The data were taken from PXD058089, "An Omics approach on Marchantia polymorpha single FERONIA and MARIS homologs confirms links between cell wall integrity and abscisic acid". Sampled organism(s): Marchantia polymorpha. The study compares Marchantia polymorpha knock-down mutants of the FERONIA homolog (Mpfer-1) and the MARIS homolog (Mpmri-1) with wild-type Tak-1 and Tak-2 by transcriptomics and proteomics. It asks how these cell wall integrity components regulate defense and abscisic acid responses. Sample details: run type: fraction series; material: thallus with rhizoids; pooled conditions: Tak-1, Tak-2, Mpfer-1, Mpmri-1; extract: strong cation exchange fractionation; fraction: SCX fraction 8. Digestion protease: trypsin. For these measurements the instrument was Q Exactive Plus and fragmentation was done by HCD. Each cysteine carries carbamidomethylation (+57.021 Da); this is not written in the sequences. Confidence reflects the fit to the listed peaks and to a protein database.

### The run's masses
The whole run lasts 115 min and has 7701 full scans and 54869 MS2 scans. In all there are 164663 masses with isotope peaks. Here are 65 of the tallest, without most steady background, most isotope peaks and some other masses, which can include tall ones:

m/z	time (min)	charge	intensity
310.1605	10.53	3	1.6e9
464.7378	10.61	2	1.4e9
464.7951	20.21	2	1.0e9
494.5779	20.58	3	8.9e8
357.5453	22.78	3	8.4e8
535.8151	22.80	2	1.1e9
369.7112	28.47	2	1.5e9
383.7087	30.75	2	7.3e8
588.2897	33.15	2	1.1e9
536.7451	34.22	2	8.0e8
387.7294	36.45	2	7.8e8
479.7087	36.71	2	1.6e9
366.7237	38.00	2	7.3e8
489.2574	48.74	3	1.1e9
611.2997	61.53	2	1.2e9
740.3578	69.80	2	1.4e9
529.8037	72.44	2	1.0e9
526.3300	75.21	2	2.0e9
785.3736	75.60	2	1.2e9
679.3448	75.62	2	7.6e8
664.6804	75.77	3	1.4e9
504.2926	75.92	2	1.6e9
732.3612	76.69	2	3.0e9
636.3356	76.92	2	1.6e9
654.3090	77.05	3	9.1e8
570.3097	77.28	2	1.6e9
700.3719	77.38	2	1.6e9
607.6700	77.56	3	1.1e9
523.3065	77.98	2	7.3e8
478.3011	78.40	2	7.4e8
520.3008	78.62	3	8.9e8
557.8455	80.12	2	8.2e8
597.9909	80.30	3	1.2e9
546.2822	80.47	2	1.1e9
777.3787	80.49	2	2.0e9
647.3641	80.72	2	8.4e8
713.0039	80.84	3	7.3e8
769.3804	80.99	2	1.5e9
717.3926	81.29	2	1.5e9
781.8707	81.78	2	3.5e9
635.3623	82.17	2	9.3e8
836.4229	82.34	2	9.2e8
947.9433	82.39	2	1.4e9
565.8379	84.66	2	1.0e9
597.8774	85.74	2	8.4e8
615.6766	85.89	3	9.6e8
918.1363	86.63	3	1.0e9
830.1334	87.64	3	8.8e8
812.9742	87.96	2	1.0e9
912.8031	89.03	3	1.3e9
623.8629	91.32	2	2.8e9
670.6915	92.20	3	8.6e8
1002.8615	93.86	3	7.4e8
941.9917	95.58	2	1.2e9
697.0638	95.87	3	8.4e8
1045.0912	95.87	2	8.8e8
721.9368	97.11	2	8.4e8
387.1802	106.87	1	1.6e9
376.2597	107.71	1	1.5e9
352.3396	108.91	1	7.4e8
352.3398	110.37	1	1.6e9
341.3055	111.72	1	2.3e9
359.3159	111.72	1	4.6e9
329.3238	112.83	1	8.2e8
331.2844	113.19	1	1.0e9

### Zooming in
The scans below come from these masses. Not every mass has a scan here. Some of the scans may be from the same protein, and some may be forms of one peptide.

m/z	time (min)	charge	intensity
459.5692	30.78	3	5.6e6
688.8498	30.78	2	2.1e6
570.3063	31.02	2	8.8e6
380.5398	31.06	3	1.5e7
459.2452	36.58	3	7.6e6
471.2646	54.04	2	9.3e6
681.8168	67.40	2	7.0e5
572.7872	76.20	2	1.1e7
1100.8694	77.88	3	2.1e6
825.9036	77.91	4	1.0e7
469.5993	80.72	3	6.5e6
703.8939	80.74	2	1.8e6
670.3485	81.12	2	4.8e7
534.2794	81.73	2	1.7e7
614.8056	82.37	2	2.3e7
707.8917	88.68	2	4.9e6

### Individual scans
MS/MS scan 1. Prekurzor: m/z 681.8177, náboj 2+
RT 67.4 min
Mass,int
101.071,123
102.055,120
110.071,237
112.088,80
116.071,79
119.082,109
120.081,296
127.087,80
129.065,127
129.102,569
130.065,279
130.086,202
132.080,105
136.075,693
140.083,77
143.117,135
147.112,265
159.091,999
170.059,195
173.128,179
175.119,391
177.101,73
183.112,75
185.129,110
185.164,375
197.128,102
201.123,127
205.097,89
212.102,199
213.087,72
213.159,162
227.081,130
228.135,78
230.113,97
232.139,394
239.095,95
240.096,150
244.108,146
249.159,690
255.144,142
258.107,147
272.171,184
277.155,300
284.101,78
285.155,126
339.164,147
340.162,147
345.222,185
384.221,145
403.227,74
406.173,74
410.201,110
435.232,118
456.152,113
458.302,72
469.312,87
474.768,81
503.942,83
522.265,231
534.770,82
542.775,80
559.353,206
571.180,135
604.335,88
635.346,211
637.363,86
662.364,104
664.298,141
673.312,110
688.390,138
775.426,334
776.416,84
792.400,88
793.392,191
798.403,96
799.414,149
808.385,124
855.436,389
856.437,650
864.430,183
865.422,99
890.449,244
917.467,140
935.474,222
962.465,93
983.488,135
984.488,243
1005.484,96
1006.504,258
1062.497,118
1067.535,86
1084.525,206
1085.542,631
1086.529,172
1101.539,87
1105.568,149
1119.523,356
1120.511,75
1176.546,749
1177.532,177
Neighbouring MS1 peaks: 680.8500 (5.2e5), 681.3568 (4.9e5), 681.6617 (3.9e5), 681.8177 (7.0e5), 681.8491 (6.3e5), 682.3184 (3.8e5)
Putative IDs:
- WGGGDDSETLLGR (confident)
Peak assignments: 102.055 immonium E, 112.088 immonium R-NH3, 159.091 immonium W, 175.119 y1, 232.139 y2, 244.108 b2, 345.222 y3, 458.302 y4, 559.353 y5, 673.312 precursor-NH3++, 688.390 y6, 775.426 y7, 890.449 y8, 1005.484 y9, 1062.497 y10, 1119.523 y11, 1176.546 y12
Likely also present: EQVAAAMGIYGPR, charge 2, m/z 681.84; its peaks: 258.107 b2, 272.171 y2, 793.392 y7, 864.430 y8, 935.474 y9, 1006.504 y10

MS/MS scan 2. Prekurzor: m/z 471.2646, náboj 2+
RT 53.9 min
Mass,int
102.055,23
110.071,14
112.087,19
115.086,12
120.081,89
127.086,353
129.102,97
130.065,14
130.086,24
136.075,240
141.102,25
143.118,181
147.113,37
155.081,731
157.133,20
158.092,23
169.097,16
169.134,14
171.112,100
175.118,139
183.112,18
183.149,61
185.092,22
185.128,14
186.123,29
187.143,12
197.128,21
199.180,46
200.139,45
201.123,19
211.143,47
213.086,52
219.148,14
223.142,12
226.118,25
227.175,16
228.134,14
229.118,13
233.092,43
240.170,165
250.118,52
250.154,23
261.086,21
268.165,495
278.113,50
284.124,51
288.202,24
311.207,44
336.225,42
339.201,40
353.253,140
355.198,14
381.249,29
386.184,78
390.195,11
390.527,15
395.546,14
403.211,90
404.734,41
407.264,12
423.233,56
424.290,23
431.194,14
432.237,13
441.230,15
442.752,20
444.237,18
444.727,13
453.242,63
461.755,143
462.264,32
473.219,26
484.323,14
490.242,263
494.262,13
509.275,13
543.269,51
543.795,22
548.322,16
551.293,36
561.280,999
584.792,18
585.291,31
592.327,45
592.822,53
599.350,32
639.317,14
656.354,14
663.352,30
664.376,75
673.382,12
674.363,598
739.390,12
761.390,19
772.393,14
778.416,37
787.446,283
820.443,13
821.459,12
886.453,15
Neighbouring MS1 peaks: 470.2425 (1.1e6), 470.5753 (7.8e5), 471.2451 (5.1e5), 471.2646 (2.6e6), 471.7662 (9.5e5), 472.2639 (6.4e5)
Putative IDs:
- GPLIASPMR (confident)
Peak assignments: 112.087 immonium R-NH3, 127.086 a2, 155.081 b2, 157.133 internal IA-CO, 158.092 y1-NH3, 175.118 y1, 183.149 internal PL-CO, 185.092 internal SP, 185.128 internal IA, 199.180 internal LI-CO, 211.143 internal PL, 227.175 internal LI, 240.170 a3, 250.154 b3-H2O, 268.165 b3, 353.253 a4, 381.249 b4, 386.184 y3-NH3, 403.211 y3, 442.752 y8++, 473.219 y4-NH3, 490.242 y4, 543.269 y5-H2O, 561.280 y5, 656.354 y6-H2O, 674.363 y6, 787.446 y7

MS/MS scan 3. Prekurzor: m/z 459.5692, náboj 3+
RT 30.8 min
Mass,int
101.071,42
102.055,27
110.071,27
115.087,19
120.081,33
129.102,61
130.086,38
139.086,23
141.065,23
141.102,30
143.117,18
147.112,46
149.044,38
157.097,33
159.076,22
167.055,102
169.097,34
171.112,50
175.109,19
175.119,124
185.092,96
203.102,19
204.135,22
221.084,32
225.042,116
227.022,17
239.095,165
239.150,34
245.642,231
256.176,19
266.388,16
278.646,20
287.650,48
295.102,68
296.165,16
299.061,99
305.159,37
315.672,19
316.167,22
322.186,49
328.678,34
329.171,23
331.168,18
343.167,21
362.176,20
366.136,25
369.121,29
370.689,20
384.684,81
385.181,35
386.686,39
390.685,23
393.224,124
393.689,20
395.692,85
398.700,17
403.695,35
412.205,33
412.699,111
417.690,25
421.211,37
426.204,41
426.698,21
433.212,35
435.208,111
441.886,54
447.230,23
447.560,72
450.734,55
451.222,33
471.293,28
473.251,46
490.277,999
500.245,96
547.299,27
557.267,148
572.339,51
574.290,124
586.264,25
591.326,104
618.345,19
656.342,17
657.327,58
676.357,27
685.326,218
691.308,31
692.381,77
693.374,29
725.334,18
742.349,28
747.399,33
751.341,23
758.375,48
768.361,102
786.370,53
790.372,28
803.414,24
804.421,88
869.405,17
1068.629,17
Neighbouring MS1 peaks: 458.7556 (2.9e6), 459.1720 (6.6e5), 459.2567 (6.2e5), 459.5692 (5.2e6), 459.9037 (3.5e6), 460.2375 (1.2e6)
Putative IDs:
- VREDGQTTPAFR (confident)
Peak assignments: 101.071 immonium Q, 102.055 immonium E, 120.081 b2-NH3++, 141.102 internal PA-CO, 169.097 internal PA, 175.109 internal TT-CO, 175.119 y1, 185.092 internal TT-H2O, 203.102 internal TT, 239.150 b2-NH3, 245.642 y4++, 256.176 b2, 287.650 y5-NH3++, 296.165 y5++, 305.159 y2-NH3, 316.167 internal PAF, 322.186 y2, 343.167 b6++, 384.684 b7-H2O++, 385.181 b7-NH3++, 393.224 y3, 393.689 b7++, 435.208 b8-H2O++, 473.251 y4-NH3, 490.277 y4, 500.245 b4, 557.267 b5, 591.326 y5, 657.327 a6, 685.326 b6, 758.375 a7, 768.361 b7-H2O, 786.370 b7, 869.405 b8-H2O

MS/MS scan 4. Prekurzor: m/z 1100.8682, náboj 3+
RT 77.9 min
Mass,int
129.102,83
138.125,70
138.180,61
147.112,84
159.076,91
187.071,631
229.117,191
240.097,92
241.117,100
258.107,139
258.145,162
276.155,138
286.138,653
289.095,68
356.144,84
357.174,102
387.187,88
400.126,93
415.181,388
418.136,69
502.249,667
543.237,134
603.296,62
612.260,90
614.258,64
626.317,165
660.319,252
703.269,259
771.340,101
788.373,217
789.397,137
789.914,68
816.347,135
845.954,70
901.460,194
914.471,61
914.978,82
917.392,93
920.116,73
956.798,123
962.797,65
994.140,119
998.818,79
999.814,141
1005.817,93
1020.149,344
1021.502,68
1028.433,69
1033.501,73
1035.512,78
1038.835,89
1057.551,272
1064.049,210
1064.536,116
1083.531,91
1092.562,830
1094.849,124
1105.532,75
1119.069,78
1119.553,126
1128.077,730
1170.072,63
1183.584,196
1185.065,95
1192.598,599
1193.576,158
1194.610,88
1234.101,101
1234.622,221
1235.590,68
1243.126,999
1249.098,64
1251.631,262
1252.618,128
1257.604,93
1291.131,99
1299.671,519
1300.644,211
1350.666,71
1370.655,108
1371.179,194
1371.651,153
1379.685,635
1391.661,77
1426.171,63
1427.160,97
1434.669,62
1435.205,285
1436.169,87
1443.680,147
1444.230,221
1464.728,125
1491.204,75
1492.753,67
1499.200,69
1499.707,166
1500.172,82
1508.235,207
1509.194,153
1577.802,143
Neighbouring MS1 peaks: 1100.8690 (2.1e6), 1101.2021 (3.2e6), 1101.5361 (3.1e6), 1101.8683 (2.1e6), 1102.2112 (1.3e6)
Putative IDs:
- DAVEQCLTEAGGNQHILNVGHGVIQGTPEEK (confident)
Peak assignments: 129.102 y1-H2O, 147.112 y1, 159.076 a2, 187.071 b2, 229.117 internal VE, 240.097 internal EQ-H2O, 258.107 internal EQ, 258.145 a3, 276.155 y2, 286.138 b3, 289.095 internal QC, 356.144 internal PEE, 357.174 internal VEQ, 387.187 y3-H2O, 400.126 internal EQC-H2O, 415.181 b4, 418.136 internal EQC, 502.249 y4, 543.237 b5, 603.296 y5, 626.317 y12++, 660.319 y6, 703.269 b6, 771.340 y7-NH3, 788.373 y7, 816.347 b7, 845.954 y16++, 901.460 y8, 917.392 b8, 1005.817 y28+++, 1028.433 b9-H2O, 1057.551 y10, 1064.049 y20++, 1092.562 y21++, 1094.849 precursor-H2O+++, 1119.069 y22-H2O++, 1119.553 y22-NH3++, 1128.077 y22++, 1183.584 y23-H2O++, 1192.598 y23++, 1194.610 y11, 1234.101 y24-H2O++, 1243.126 y24++, 1251.631 y12, 1299.671 y25++, 1371.179 y26-NH3++, 1379.685 y26++, 1391.661 b27-NH3++, 1435.205 y27-NH3++, 1464.728 y14, 1499.707 y28-NH3++, 1508.235 y28++

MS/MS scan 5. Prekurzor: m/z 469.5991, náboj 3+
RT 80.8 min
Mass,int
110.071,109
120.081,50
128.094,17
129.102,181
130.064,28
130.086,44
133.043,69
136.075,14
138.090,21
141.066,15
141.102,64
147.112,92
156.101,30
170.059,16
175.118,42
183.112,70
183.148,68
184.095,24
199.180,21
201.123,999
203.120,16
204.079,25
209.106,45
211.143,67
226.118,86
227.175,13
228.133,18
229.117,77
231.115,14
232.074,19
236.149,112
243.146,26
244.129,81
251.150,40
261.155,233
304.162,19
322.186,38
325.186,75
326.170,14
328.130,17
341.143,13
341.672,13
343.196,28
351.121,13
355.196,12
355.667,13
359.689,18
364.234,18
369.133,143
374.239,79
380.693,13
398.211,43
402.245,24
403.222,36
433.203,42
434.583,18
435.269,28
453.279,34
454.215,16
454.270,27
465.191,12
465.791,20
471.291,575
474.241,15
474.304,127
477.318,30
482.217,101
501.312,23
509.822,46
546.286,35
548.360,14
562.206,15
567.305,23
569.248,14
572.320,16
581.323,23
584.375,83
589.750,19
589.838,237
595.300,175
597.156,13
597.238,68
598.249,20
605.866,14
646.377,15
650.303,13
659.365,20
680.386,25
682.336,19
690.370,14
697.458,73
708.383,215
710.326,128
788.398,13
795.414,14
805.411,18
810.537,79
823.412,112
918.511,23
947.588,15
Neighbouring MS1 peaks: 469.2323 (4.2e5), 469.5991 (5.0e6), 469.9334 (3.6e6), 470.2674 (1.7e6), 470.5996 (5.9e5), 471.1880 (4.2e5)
Putative IDs:
- DLCAHLLIPLNK (confident)
Peak assignments: 110.071 immonium H, 129.102 y1-H2O, 130.086 y1-NH3, 133.043 immonium C(cam), 147.112 y1, 183.148 internal IP-CO, 199.180 internal LL-CO, 201.123 a2, 204.079 internal CA-CO, 211.143 internal IP, 227.175 internal LL, 228.133 internal LN, 229.117 b2, 232.074 internal CA, 236.149 y4++, 243.146 y2-H2O, 244.129 y2-NH3, 251.150 internal HL, 261.155 y2, 322.186 internal AHL, 325.186 internal PLN, 355.667 b6++, 364.234 internal HLL, 369.133 internal CAH, 374.239 y3, 435.269 internal AHLL, 453.279 y4-H2O, 465.791 y8-NH3++, 471.291 y4, 474.304 y8++, 477.318 internal HLLI, 482.217 internal LCAH, 501.312 y9-NH3++, 509.822 y9++, 569.248 a5, 581.323 y10-NH3++, 584.375 y5, 589.838 y10++, 597.238 b5, 646.377 y11++, 682.336 a6, 697.458 y6, 710.326 b6, 795.414 a7, 810.537 y7, 823.412 b7

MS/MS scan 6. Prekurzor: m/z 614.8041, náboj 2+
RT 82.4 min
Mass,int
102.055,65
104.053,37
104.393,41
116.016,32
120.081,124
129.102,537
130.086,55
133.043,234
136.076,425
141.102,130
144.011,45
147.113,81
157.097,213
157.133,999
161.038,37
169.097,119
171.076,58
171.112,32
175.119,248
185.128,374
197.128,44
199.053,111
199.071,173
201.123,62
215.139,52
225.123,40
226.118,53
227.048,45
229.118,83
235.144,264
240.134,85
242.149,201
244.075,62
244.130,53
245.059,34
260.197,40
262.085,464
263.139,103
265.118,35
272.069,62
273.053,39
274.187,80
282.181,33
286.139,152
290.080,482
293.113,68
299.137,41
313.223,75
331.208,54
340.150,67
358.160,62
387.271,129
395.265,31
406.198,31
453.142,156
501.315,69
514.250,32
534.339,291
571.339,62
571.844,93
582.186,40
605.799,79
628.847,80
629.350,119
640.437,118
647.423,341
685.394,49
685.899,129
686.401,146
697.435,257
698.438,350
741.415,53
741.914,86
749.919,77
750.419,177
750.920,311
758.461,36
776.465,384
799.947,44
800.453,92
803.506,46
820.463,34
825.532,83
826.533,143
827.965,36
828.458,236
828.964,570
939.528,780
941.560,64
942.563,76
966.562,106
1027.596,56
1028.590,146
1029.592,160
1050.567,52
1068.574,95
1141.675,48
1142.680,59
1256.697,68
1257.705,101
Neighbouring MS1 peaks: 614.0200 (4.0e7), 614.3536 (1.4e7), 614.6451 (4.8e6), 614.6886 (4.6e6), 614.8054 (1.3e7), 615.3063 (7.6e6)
Putative IDs:
- CEYELFLVR (confident)
Peak assignments: 102.055 immonium E, 120.081 immonium F, 133.043 a1, 136.076 immonium Y, 175.119 y1, 262.085 a2, 272.069 b2-H2O, 274.187 y2, 290.080 b2, 387.271 y3, 406.198 internal YEL, 453.142 b3, 534.339 y4, 582.186 b4, 605.799 precursor-H2O++, 647.423 y5, 758.461 y6-H2O, 776.465 y6, 939.528 y7, 1050.567 y8-H2O, 1068.574 y8
Likely also present: ALGVELDLSDKPVGLGVR, charge 3, m/z 613.35; its peaks: 185.128 b2, 242.149 b3, 331.208 y3, 501.315 y5, 697.435 y7, 825.532 y8

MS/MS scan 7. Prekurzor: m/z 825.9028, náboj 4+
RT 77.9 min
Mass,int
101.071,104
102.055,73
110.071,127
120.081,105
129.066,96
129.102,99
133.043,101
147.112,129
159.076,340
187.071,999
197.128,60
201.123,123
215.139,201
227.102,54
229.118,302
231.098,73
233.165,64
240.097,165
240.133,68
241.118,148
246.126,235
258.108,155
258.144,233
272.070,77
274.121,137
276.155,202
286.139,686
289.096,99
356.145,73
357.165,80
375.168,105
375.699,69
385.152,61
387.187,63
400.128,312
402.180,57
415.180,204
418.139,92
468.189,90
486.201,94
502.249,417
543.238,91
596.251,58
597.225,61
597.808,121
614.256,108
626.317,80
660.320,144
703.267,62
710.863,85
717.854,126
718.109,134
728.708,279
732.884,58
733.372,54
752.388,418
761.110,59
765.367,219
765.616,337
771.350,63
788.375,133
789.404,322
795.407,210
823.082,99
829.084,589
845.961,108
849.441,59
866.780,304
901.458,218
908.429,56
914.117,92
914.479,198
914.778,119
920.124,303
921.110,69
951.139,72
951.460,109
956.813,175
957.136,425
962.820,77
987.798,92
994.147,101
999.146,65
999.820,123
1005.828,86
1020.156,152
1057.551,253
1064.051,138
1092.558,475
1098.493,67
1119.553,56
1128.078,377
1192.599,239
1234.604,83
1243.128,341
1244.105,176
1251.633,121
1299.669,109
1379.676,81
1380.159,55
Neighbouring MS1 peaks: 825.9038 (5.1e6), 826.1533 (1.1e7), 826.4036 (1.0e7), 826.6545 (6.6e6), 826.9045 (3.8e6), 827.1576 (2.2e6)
The same neutral mass as scan 4, in a different charge state and at about the same time. Recurring here: that scan's y20++, y21++, y22++, y23++, y24++, y25++, y26++ and y28+++.
Putative IDs:
- DAVEQCLTEAGGNQHILNVGHGVIQGTPEEK (confident)
Peak assignments: 101.071 immonium Q, 102.055 immonium E, 110.071 immonium H, 129.066 internal AG, 129.102 y1-H2O, 133.043 immonium C(cam), 147.112 y1, 159.076 a2, 187.071 b2, 197.128 internal LT-H2O, 201.123 internal VE-CO, 215.139 internal LT, 227.102 internal PE, 229.118 internal VE, 231.098 internal TE, 240.097 internal EQ-H2O, 246.126 internal CL-CO, 258.108 internal EQ, 258.144 a3, 274.121 internal CL, 276.155 y2, 286.139 b3, 289.096 internal QC, 356.145 internal PEE, 375.168 internal CLT, 387.187 y3-H2O, 400.128 internal EQC-H2O, 402.180 internal QCL, 415.180 b4, 418.139 internal EQC, 502.249 y4, 543.238 b5, 597.808 y11++, 626.317 y12++, 660.320 y6, 703.267 b6, 728.708 y21+++, 732.884 y14++, 752.388 y22+++, 771.350 y7-NH3, 788.375 y7, 795.407 y23+++, 829.084 y24+++, 845.961 y16++, 866.780 y25+++, 901.458 y8, 914.479 y17++, 920.124 y26+++, 962.820 y27+++, 1005.828 y28+++, 1057.551 y10, 1064.051 y20++, 1092.558 y21++, 1119.553 y22-NH3++, 1128.078 y22++, 1192.599 y23++, 1234.604 y12-NH3, 1243.128 y24++, 1251.633 y12, 1299.669 y25++, 1379.676 y26++

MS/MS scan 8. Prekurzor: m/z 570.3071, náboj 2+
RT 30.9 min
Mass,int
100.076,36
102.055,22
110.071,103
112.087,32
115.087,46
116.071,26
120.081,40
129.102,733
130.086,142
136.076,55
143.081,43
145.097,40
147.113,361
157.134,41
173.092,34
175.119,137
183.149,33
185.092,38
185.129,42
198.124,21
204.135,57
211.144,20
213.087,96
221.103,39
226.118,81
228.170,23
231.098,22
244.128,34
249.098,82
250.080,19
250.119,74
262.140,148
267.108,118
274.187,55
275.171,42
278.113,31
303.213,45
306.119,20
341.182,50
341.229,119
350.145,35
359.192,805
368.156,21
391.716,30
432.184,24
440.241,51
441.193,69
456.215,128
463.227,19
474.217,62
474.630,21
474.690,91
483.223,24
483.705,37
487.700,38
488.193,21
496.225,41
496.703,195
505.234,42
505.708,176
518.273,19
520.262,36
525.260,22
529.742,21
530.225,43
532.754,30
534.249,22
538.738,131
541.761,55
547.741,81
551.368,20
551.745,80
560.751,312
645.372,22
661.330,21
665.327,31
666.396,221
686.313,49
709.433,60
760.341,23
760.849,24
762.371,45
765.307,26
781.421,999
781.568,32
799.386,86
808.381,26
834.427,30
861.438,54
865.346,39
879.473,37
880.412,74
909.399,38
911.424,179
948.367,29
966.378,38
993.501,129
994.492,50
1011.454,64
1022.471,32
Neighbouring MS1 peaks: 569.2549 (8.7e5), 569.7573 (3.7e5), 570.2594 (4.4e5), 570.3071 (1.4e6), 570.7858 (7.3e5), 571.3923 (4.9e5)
Putative IDs:
- ALRPLDDPDK (confident)
Peak assignments: 112.087 immonium R-NH3, 129.102 y1-H2O, 130.086 y1-NH3, 147.113 y1, 157.134 a2, 183.149 internal PL-CO, 185.092 internal DP-CO, 185.129 b2, 211.144 internal PL, 213.087 internal DP, 244.128 y2-H2O, 262.140 y2, 341.182 y3-H2O, 341.229 b3, 359.192 y3, 456.215 y4-H2O, 474.217 y4, 551.368 b5, 666.396 b6, 781.421 b7, 799.386 y7, 861.438 b8-NH3, 993.501 b9

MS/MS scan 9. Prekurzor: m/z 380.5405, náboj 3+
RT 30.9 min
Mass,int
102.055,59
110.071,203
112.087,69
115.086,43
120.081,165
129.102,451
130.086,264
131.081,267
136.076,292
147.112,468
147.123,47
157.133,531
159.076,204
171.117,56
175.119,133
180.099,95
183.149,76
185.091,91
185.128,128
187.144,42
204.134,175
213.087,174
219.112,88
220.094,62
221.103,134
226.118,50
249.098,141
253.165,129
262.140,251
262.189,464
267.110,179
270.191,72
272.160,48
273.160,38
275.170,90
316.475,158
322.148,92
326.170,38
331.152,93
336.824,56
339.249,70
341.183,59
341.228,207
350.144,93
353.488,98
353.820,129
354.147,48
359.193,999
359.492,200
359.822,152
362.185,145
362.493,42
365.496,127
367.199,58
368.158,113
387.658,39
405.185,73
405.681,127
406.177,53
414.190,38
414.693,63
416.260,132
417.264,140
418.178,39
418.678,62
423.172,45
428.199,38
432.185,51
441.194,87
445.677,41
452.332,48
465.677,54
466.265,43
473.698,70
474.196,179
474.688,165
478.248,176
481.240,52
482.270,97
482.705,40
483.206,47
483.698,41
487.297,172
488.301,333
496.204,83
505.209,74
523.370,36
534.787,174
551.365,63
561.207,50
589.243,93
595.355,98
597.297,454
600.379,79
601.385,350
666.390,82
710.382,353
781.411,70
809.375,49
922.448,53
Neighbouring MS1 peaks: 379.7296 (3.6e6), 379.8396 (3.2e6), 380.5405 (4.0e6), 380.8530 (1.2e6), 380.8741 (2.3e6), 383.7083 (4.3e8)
The same neutral mass as scan 8, at another charge and at about the same time. Shared peaks include that scan's b2, b3, b5, b6, b7, y1, y2 and y3.
Putative IDs:
- ALRPLDDPDK (confident)
Peak assignments: 112.087 immonium R-NH3, 129.102 y1-H2O, 130.086 y1-NH3, 147.112 y1, 157.133 a2, 171.117 b3++, 180.099 y3++, 185.128 b2, 262.140 y2, 326.170 internal PLD, 341.183 y3-H2O, 341.228 b3, 359.193 y3, 441.194 internal PLDD, 478.248 y8++, 482.270 internal RPLD, 523.370 a5, 534.787 y9++, 551.365 b5, 589.243 y5, 666.390 b6, 781.411 b7

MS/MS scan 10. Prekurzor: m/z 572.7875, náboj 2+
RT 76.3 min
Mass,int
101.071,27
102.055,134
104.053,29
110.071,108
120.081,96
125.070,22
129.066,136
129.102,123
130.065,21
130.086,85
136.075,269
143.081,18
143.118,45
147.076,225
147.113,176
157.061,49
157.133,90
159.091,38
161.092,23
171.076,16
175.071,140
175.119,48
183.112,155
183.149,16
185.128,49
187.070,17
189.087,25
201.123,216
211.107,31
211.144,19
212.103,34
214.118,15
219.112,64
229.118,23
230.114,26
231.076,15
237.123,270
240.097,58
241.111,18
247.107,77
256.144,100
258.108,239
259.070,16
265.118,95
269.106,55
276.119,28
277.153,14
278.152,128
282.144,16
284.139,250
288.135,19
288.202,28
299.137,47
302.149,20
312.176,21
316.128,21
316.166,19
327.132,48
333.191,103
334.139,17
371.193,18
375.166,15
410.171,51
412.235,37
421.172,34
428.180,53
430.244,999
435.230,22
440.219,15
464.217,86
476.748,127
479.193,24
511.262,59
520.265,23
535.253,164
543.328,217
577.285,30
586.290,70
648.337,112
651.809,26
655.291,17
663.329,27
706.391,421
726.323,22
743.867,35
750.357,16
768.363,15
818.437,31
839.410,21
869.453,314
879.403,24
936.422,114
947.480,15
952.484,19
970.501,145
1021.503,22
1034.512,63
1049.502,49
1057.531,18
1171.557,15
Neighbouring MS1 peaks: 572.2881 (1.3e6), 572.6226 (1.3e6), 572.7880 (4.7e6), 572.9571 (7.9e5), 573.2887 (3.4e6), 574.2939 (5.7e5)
Putative IDs:
- SSTYYLPWK (confident)
Peak assignments: 129.102 y1-H2O, 130.086 y1-NH3, 136.075 immonium Y, 147.076 a2, 147.113 y1, 157.061 b2-H2O, 159.091 immonium W, 161.092 internal ST-CO, 171.076 internal ST-H2O, 175.071 b2, 183.149 internal LP-CO, 189.087 internal ST, 211.144 internal LP, 237.123 internal TY-CO, 247.107 internal TY-H2O, 256.144 internal PW-CO, 258.108 b3-H2O, 265.118 internal TY, 276.119 b3, 277.153 internal YL, 284.139 internal PW, 299.137 internal YY-CO, 316.166 y2-NH3, 327.132 internal YY, 333.191 y2, 410.171 internal TYY-H2O, 412.235 y3-H2O, 421.172 b4-H2O, 428.180 internal TYY, 430.244 y3, 435.230 y6++, 440.219 internal YYL, 476.748 y7-H2O++, 520.265 y8-H2O++, 543.328 y4, 706.391 y5, 869.453 y6, 952.484 y7-H2O, 970.501 y7, 1057.531 y8

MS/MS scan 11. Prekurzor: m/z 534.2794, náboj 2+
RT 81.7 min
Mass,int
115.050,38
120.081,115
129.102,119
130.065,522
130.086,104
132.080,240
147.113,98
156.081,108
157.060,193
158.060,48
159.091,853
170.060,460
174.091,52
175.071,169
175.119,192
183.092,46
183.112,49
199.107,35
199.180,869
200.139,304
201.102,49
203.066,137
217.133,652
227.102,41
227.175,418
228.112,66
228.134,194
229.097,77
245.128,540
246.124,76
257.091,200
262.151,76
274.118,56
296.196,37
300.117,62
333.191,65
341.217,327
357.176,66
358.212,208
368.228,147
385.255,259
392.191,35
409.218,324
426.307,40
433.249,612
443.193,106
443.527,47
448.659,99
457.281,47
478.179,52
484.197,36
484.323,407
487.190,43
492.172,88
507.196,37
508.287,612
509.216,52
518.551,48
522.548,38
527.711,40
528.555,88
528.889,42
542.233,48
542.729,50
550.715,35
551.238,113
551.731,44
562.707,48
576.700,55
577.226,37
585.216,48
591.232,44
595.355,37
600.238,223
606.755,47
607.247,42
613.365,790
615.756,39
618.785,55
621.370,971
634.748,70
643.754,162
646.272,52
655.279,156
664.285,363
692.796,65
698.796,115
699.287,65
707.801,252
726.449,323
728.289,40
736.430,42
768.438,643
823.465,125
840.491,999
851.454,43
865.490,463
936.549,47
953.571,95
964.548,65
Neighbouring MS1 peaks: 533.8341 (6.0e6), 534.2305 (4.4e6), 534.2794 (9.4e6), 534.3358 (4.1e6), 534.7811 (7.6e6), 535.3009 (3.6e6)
Putative IDs:
- SDPFLVFSR (confident)
Peak assignments: 120.081 immonium F, 175.071 a2, 175.119 y1, 203.066 b2, 262.151 y2, 300.117 b3, 358.212 internal PFL, 392.191 y3-NH3, 409.218 y3, 433.249 y7++, 457.281 internal PFLV, 508.287 y4, 621.370 y5, 768.438 y6, 865.490 y7

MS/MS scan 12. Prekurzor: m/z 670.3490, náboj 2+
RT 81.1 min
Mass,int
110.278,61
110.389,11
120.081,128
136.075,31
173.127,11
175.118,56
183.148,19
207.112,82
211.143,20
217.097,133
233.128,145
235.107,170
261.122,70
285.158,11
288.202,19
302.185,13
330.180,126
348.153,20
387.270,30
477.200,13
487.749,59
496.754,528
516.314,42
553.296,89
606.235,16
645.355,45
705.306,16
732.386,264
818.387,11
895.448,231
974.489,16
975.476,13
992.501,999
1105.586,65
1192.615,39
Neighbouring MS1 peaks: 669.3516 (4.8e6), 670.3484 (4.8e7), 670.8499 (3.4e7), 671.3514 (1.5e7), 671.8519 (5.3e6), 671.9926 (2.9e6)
Putative IDs:
- FSLPYSEEVIR (confident)
Peak assignments: 120.081 immonium F, 136.075 immonium Y, 175.118 y1, 183.148 internal LP-CO, 207.112 a2, 211.143 internal LP, 217.097 b2-H2O, 233.128 internal PY-CO, 235.107 b2, 261.122 internal PY, 288.202 y2, 330.180 b3-H2O, 348.153 internal PYS, 387.270 y3, 487.749 y8-H2O++, 496.754 y8++, 516.314 y4, 553.296 y9++, 606.235 internal PYSEE, 645.355 y5, 705.306 internal PYSEEV, 732.386 y6, 895.448 y7, 974.489 y8-H2O, 975.476 y8-NH3, 992.501 y8, 1105.586 y9, 1192.615 y10

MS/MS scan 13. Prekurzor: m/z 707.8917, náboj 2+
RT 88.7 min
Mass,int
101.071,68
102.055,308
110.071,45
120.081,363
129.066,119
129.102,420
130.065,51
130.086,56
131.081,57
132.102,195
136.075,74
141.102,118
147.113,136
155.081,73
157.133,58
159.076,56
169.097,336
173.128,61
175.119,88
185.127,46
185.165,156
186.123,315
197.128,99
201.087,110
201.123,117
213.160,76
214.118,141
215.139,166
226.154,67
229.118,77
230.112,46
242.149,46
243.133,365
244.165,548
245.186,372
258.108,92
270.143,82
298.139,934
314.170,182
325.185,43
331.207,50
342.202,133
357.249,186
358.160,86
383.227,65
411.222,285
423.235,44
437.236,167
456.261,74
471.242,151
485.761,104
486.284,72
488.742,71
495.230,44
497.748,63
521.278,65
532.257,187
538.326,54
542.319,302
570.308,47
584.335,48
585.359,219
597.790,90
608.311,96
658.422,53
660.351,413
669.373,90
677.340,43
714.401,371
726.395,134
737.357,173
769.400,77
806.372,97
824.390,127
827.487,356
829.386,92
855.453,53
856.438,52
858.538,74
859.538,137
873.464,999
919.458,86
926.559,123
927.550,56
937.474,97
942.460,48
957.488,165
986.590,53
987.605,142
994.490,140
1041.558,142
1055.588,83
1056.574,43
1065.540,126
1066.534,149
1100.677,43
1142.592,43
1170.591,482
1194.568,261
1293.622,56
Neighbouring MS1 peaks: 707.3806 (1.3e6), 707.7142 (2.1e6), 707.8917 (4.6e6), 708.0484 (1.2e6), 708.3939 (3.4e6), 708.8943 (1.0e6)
Putative IDs:
- NVKPVMGFPAELI (confident)
Peak assignments: 102.055 immonium E, 120.081 immonium F, 132.102 y1, 186.123 a2, 214.118 b2, 245.186 y2, 298.139 internal PAE, 314.170 internal AEL, 325.185 b3-NH3, 411.222 internal PAEL, 437.236 b8++, 456.261 internal KPVM, 485.761 b9++, 521.278 b10++, 532.257 internal PVMGF, 542.319 y5, 669.373 b6, 726.395 b7, 855.453 b8-H2O, 856.438 b8-NH3, 873.464 b8, 1041.558 b10, 1170.591 b11
Likely also present: SAAQHLESLGAEVIEVELPK, charge 3, m/z 707.38; its peaks: 147.113 y1, 159.076 b2, 230.112 b3, 244.165 y2, 357.249 y3, 495.230 b5, 585.359 y5, 608.311 b6, 714.401 y6, 737.357 b7, 824.390 b8, 827.487 y7, 926.559 y8, 937.474 b9, 994.490 b10, 1194.568 b12

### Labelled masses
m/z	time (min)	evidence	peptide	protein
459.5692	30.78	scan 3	VREDGQTTPAFR	C2 domain-containing protein (A0A176W2E8)
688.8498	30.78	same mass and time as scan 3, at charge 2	VREDGQTTPAFR	C2 domain-containing protein (A0A176W2E8)
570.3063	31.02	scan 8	ALRPLDDPDK	Uroporphyrinogen decarboxylase (A0A176VNX3)
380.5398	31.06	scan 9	ALRPLDDPDK	Uroporphyrinogen decarboxylase (A0A176VNX3)
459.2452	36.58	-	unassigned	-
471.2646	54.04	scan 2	GPLIASPMR	Uroporphyrinogen decarboxylase (A0A176VNX3)
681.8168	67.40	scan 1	WGGGDDSETLLGR	NADP-dependent oxidoreductase domain-containing protein (A0A2R6WR77)
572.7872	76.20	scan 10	SSTYYLPWK	NADH dehydrogenase [ubiquinone] 1 beta subcomplex subunit 7 (A0A176WAA1)
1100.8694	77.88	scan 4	DAVEQCLTEAGGNQHILNVGHGVIQGTPEEK	Uroporphyrinogen decarboxylase (A0A176VNX3)
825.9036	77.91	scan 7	DAVEQCLTEAGGNQHILNVGHGVIQGTPEEK	Uroporphyrinogen decarboxylase (A0A176VNX3)
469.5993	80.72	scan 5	DLCAHLLIPLNK	NADH dehydrogenase [ubiquinone] 1 beta subcomplex subunit 7 (A0A176WAA1)
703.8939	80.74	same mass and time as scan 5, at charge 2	DLCAHLLIPLNK	NADH dehydrogenase [ubiquinone] 1 beta subcomplex subunit 7 (A0A176WAA1)
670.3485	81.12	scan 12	FSLPYSEEVIR	Uroporphyrinogen decarboxylase (A0A176VNX3)
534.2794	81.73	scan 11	SDPFLVFSR	C2 domain-containing protein (A0A176W2E8)
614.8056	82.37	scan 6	CEYELFLVR	NADH dehydrogenase [ubiquinone] 1 beta subcomplex subunit 7 (A0A176WAA1)
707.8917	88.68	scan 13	NVKPVMGFPAELI	NADP-dependent oxidoreductase domain-containing protein (A0A2R6WR77)

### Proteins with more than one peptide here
- Scans 1 and 13: 2 peptides of NADP-dependent oxidoreductase domain-containing protein (MARPO_0064s0050, A0A2R6WR77). These scans cover residues 155-167 and 410-422 of its 422 residues.
- Scans 2, 4, 7, 8, 9 and 12: 4 peptides of Uroporphyrinogen decarboxylase (AXG93_4170s1160, A0A176VNX3). These scans cover residues 156-164, 171-180, 283-293 and 366-396 of its 426 residues.
- Scans 3 and 11: 2 peptides of C2 domain-containing protein (AXG93_4332s1260, A0A176W2E8). These scans cover residues 210-230 of its 587 residues.
- Scans 5, 6 and 10: 3 peptides of NADH dehydrogenase [ubiquinone] 1 beta subcomplex subunit 7 (AXG93_4908s1070, A0A176WAA1). These scans cover residues 24-35, 38-46 and 57-65 of its 104 residues.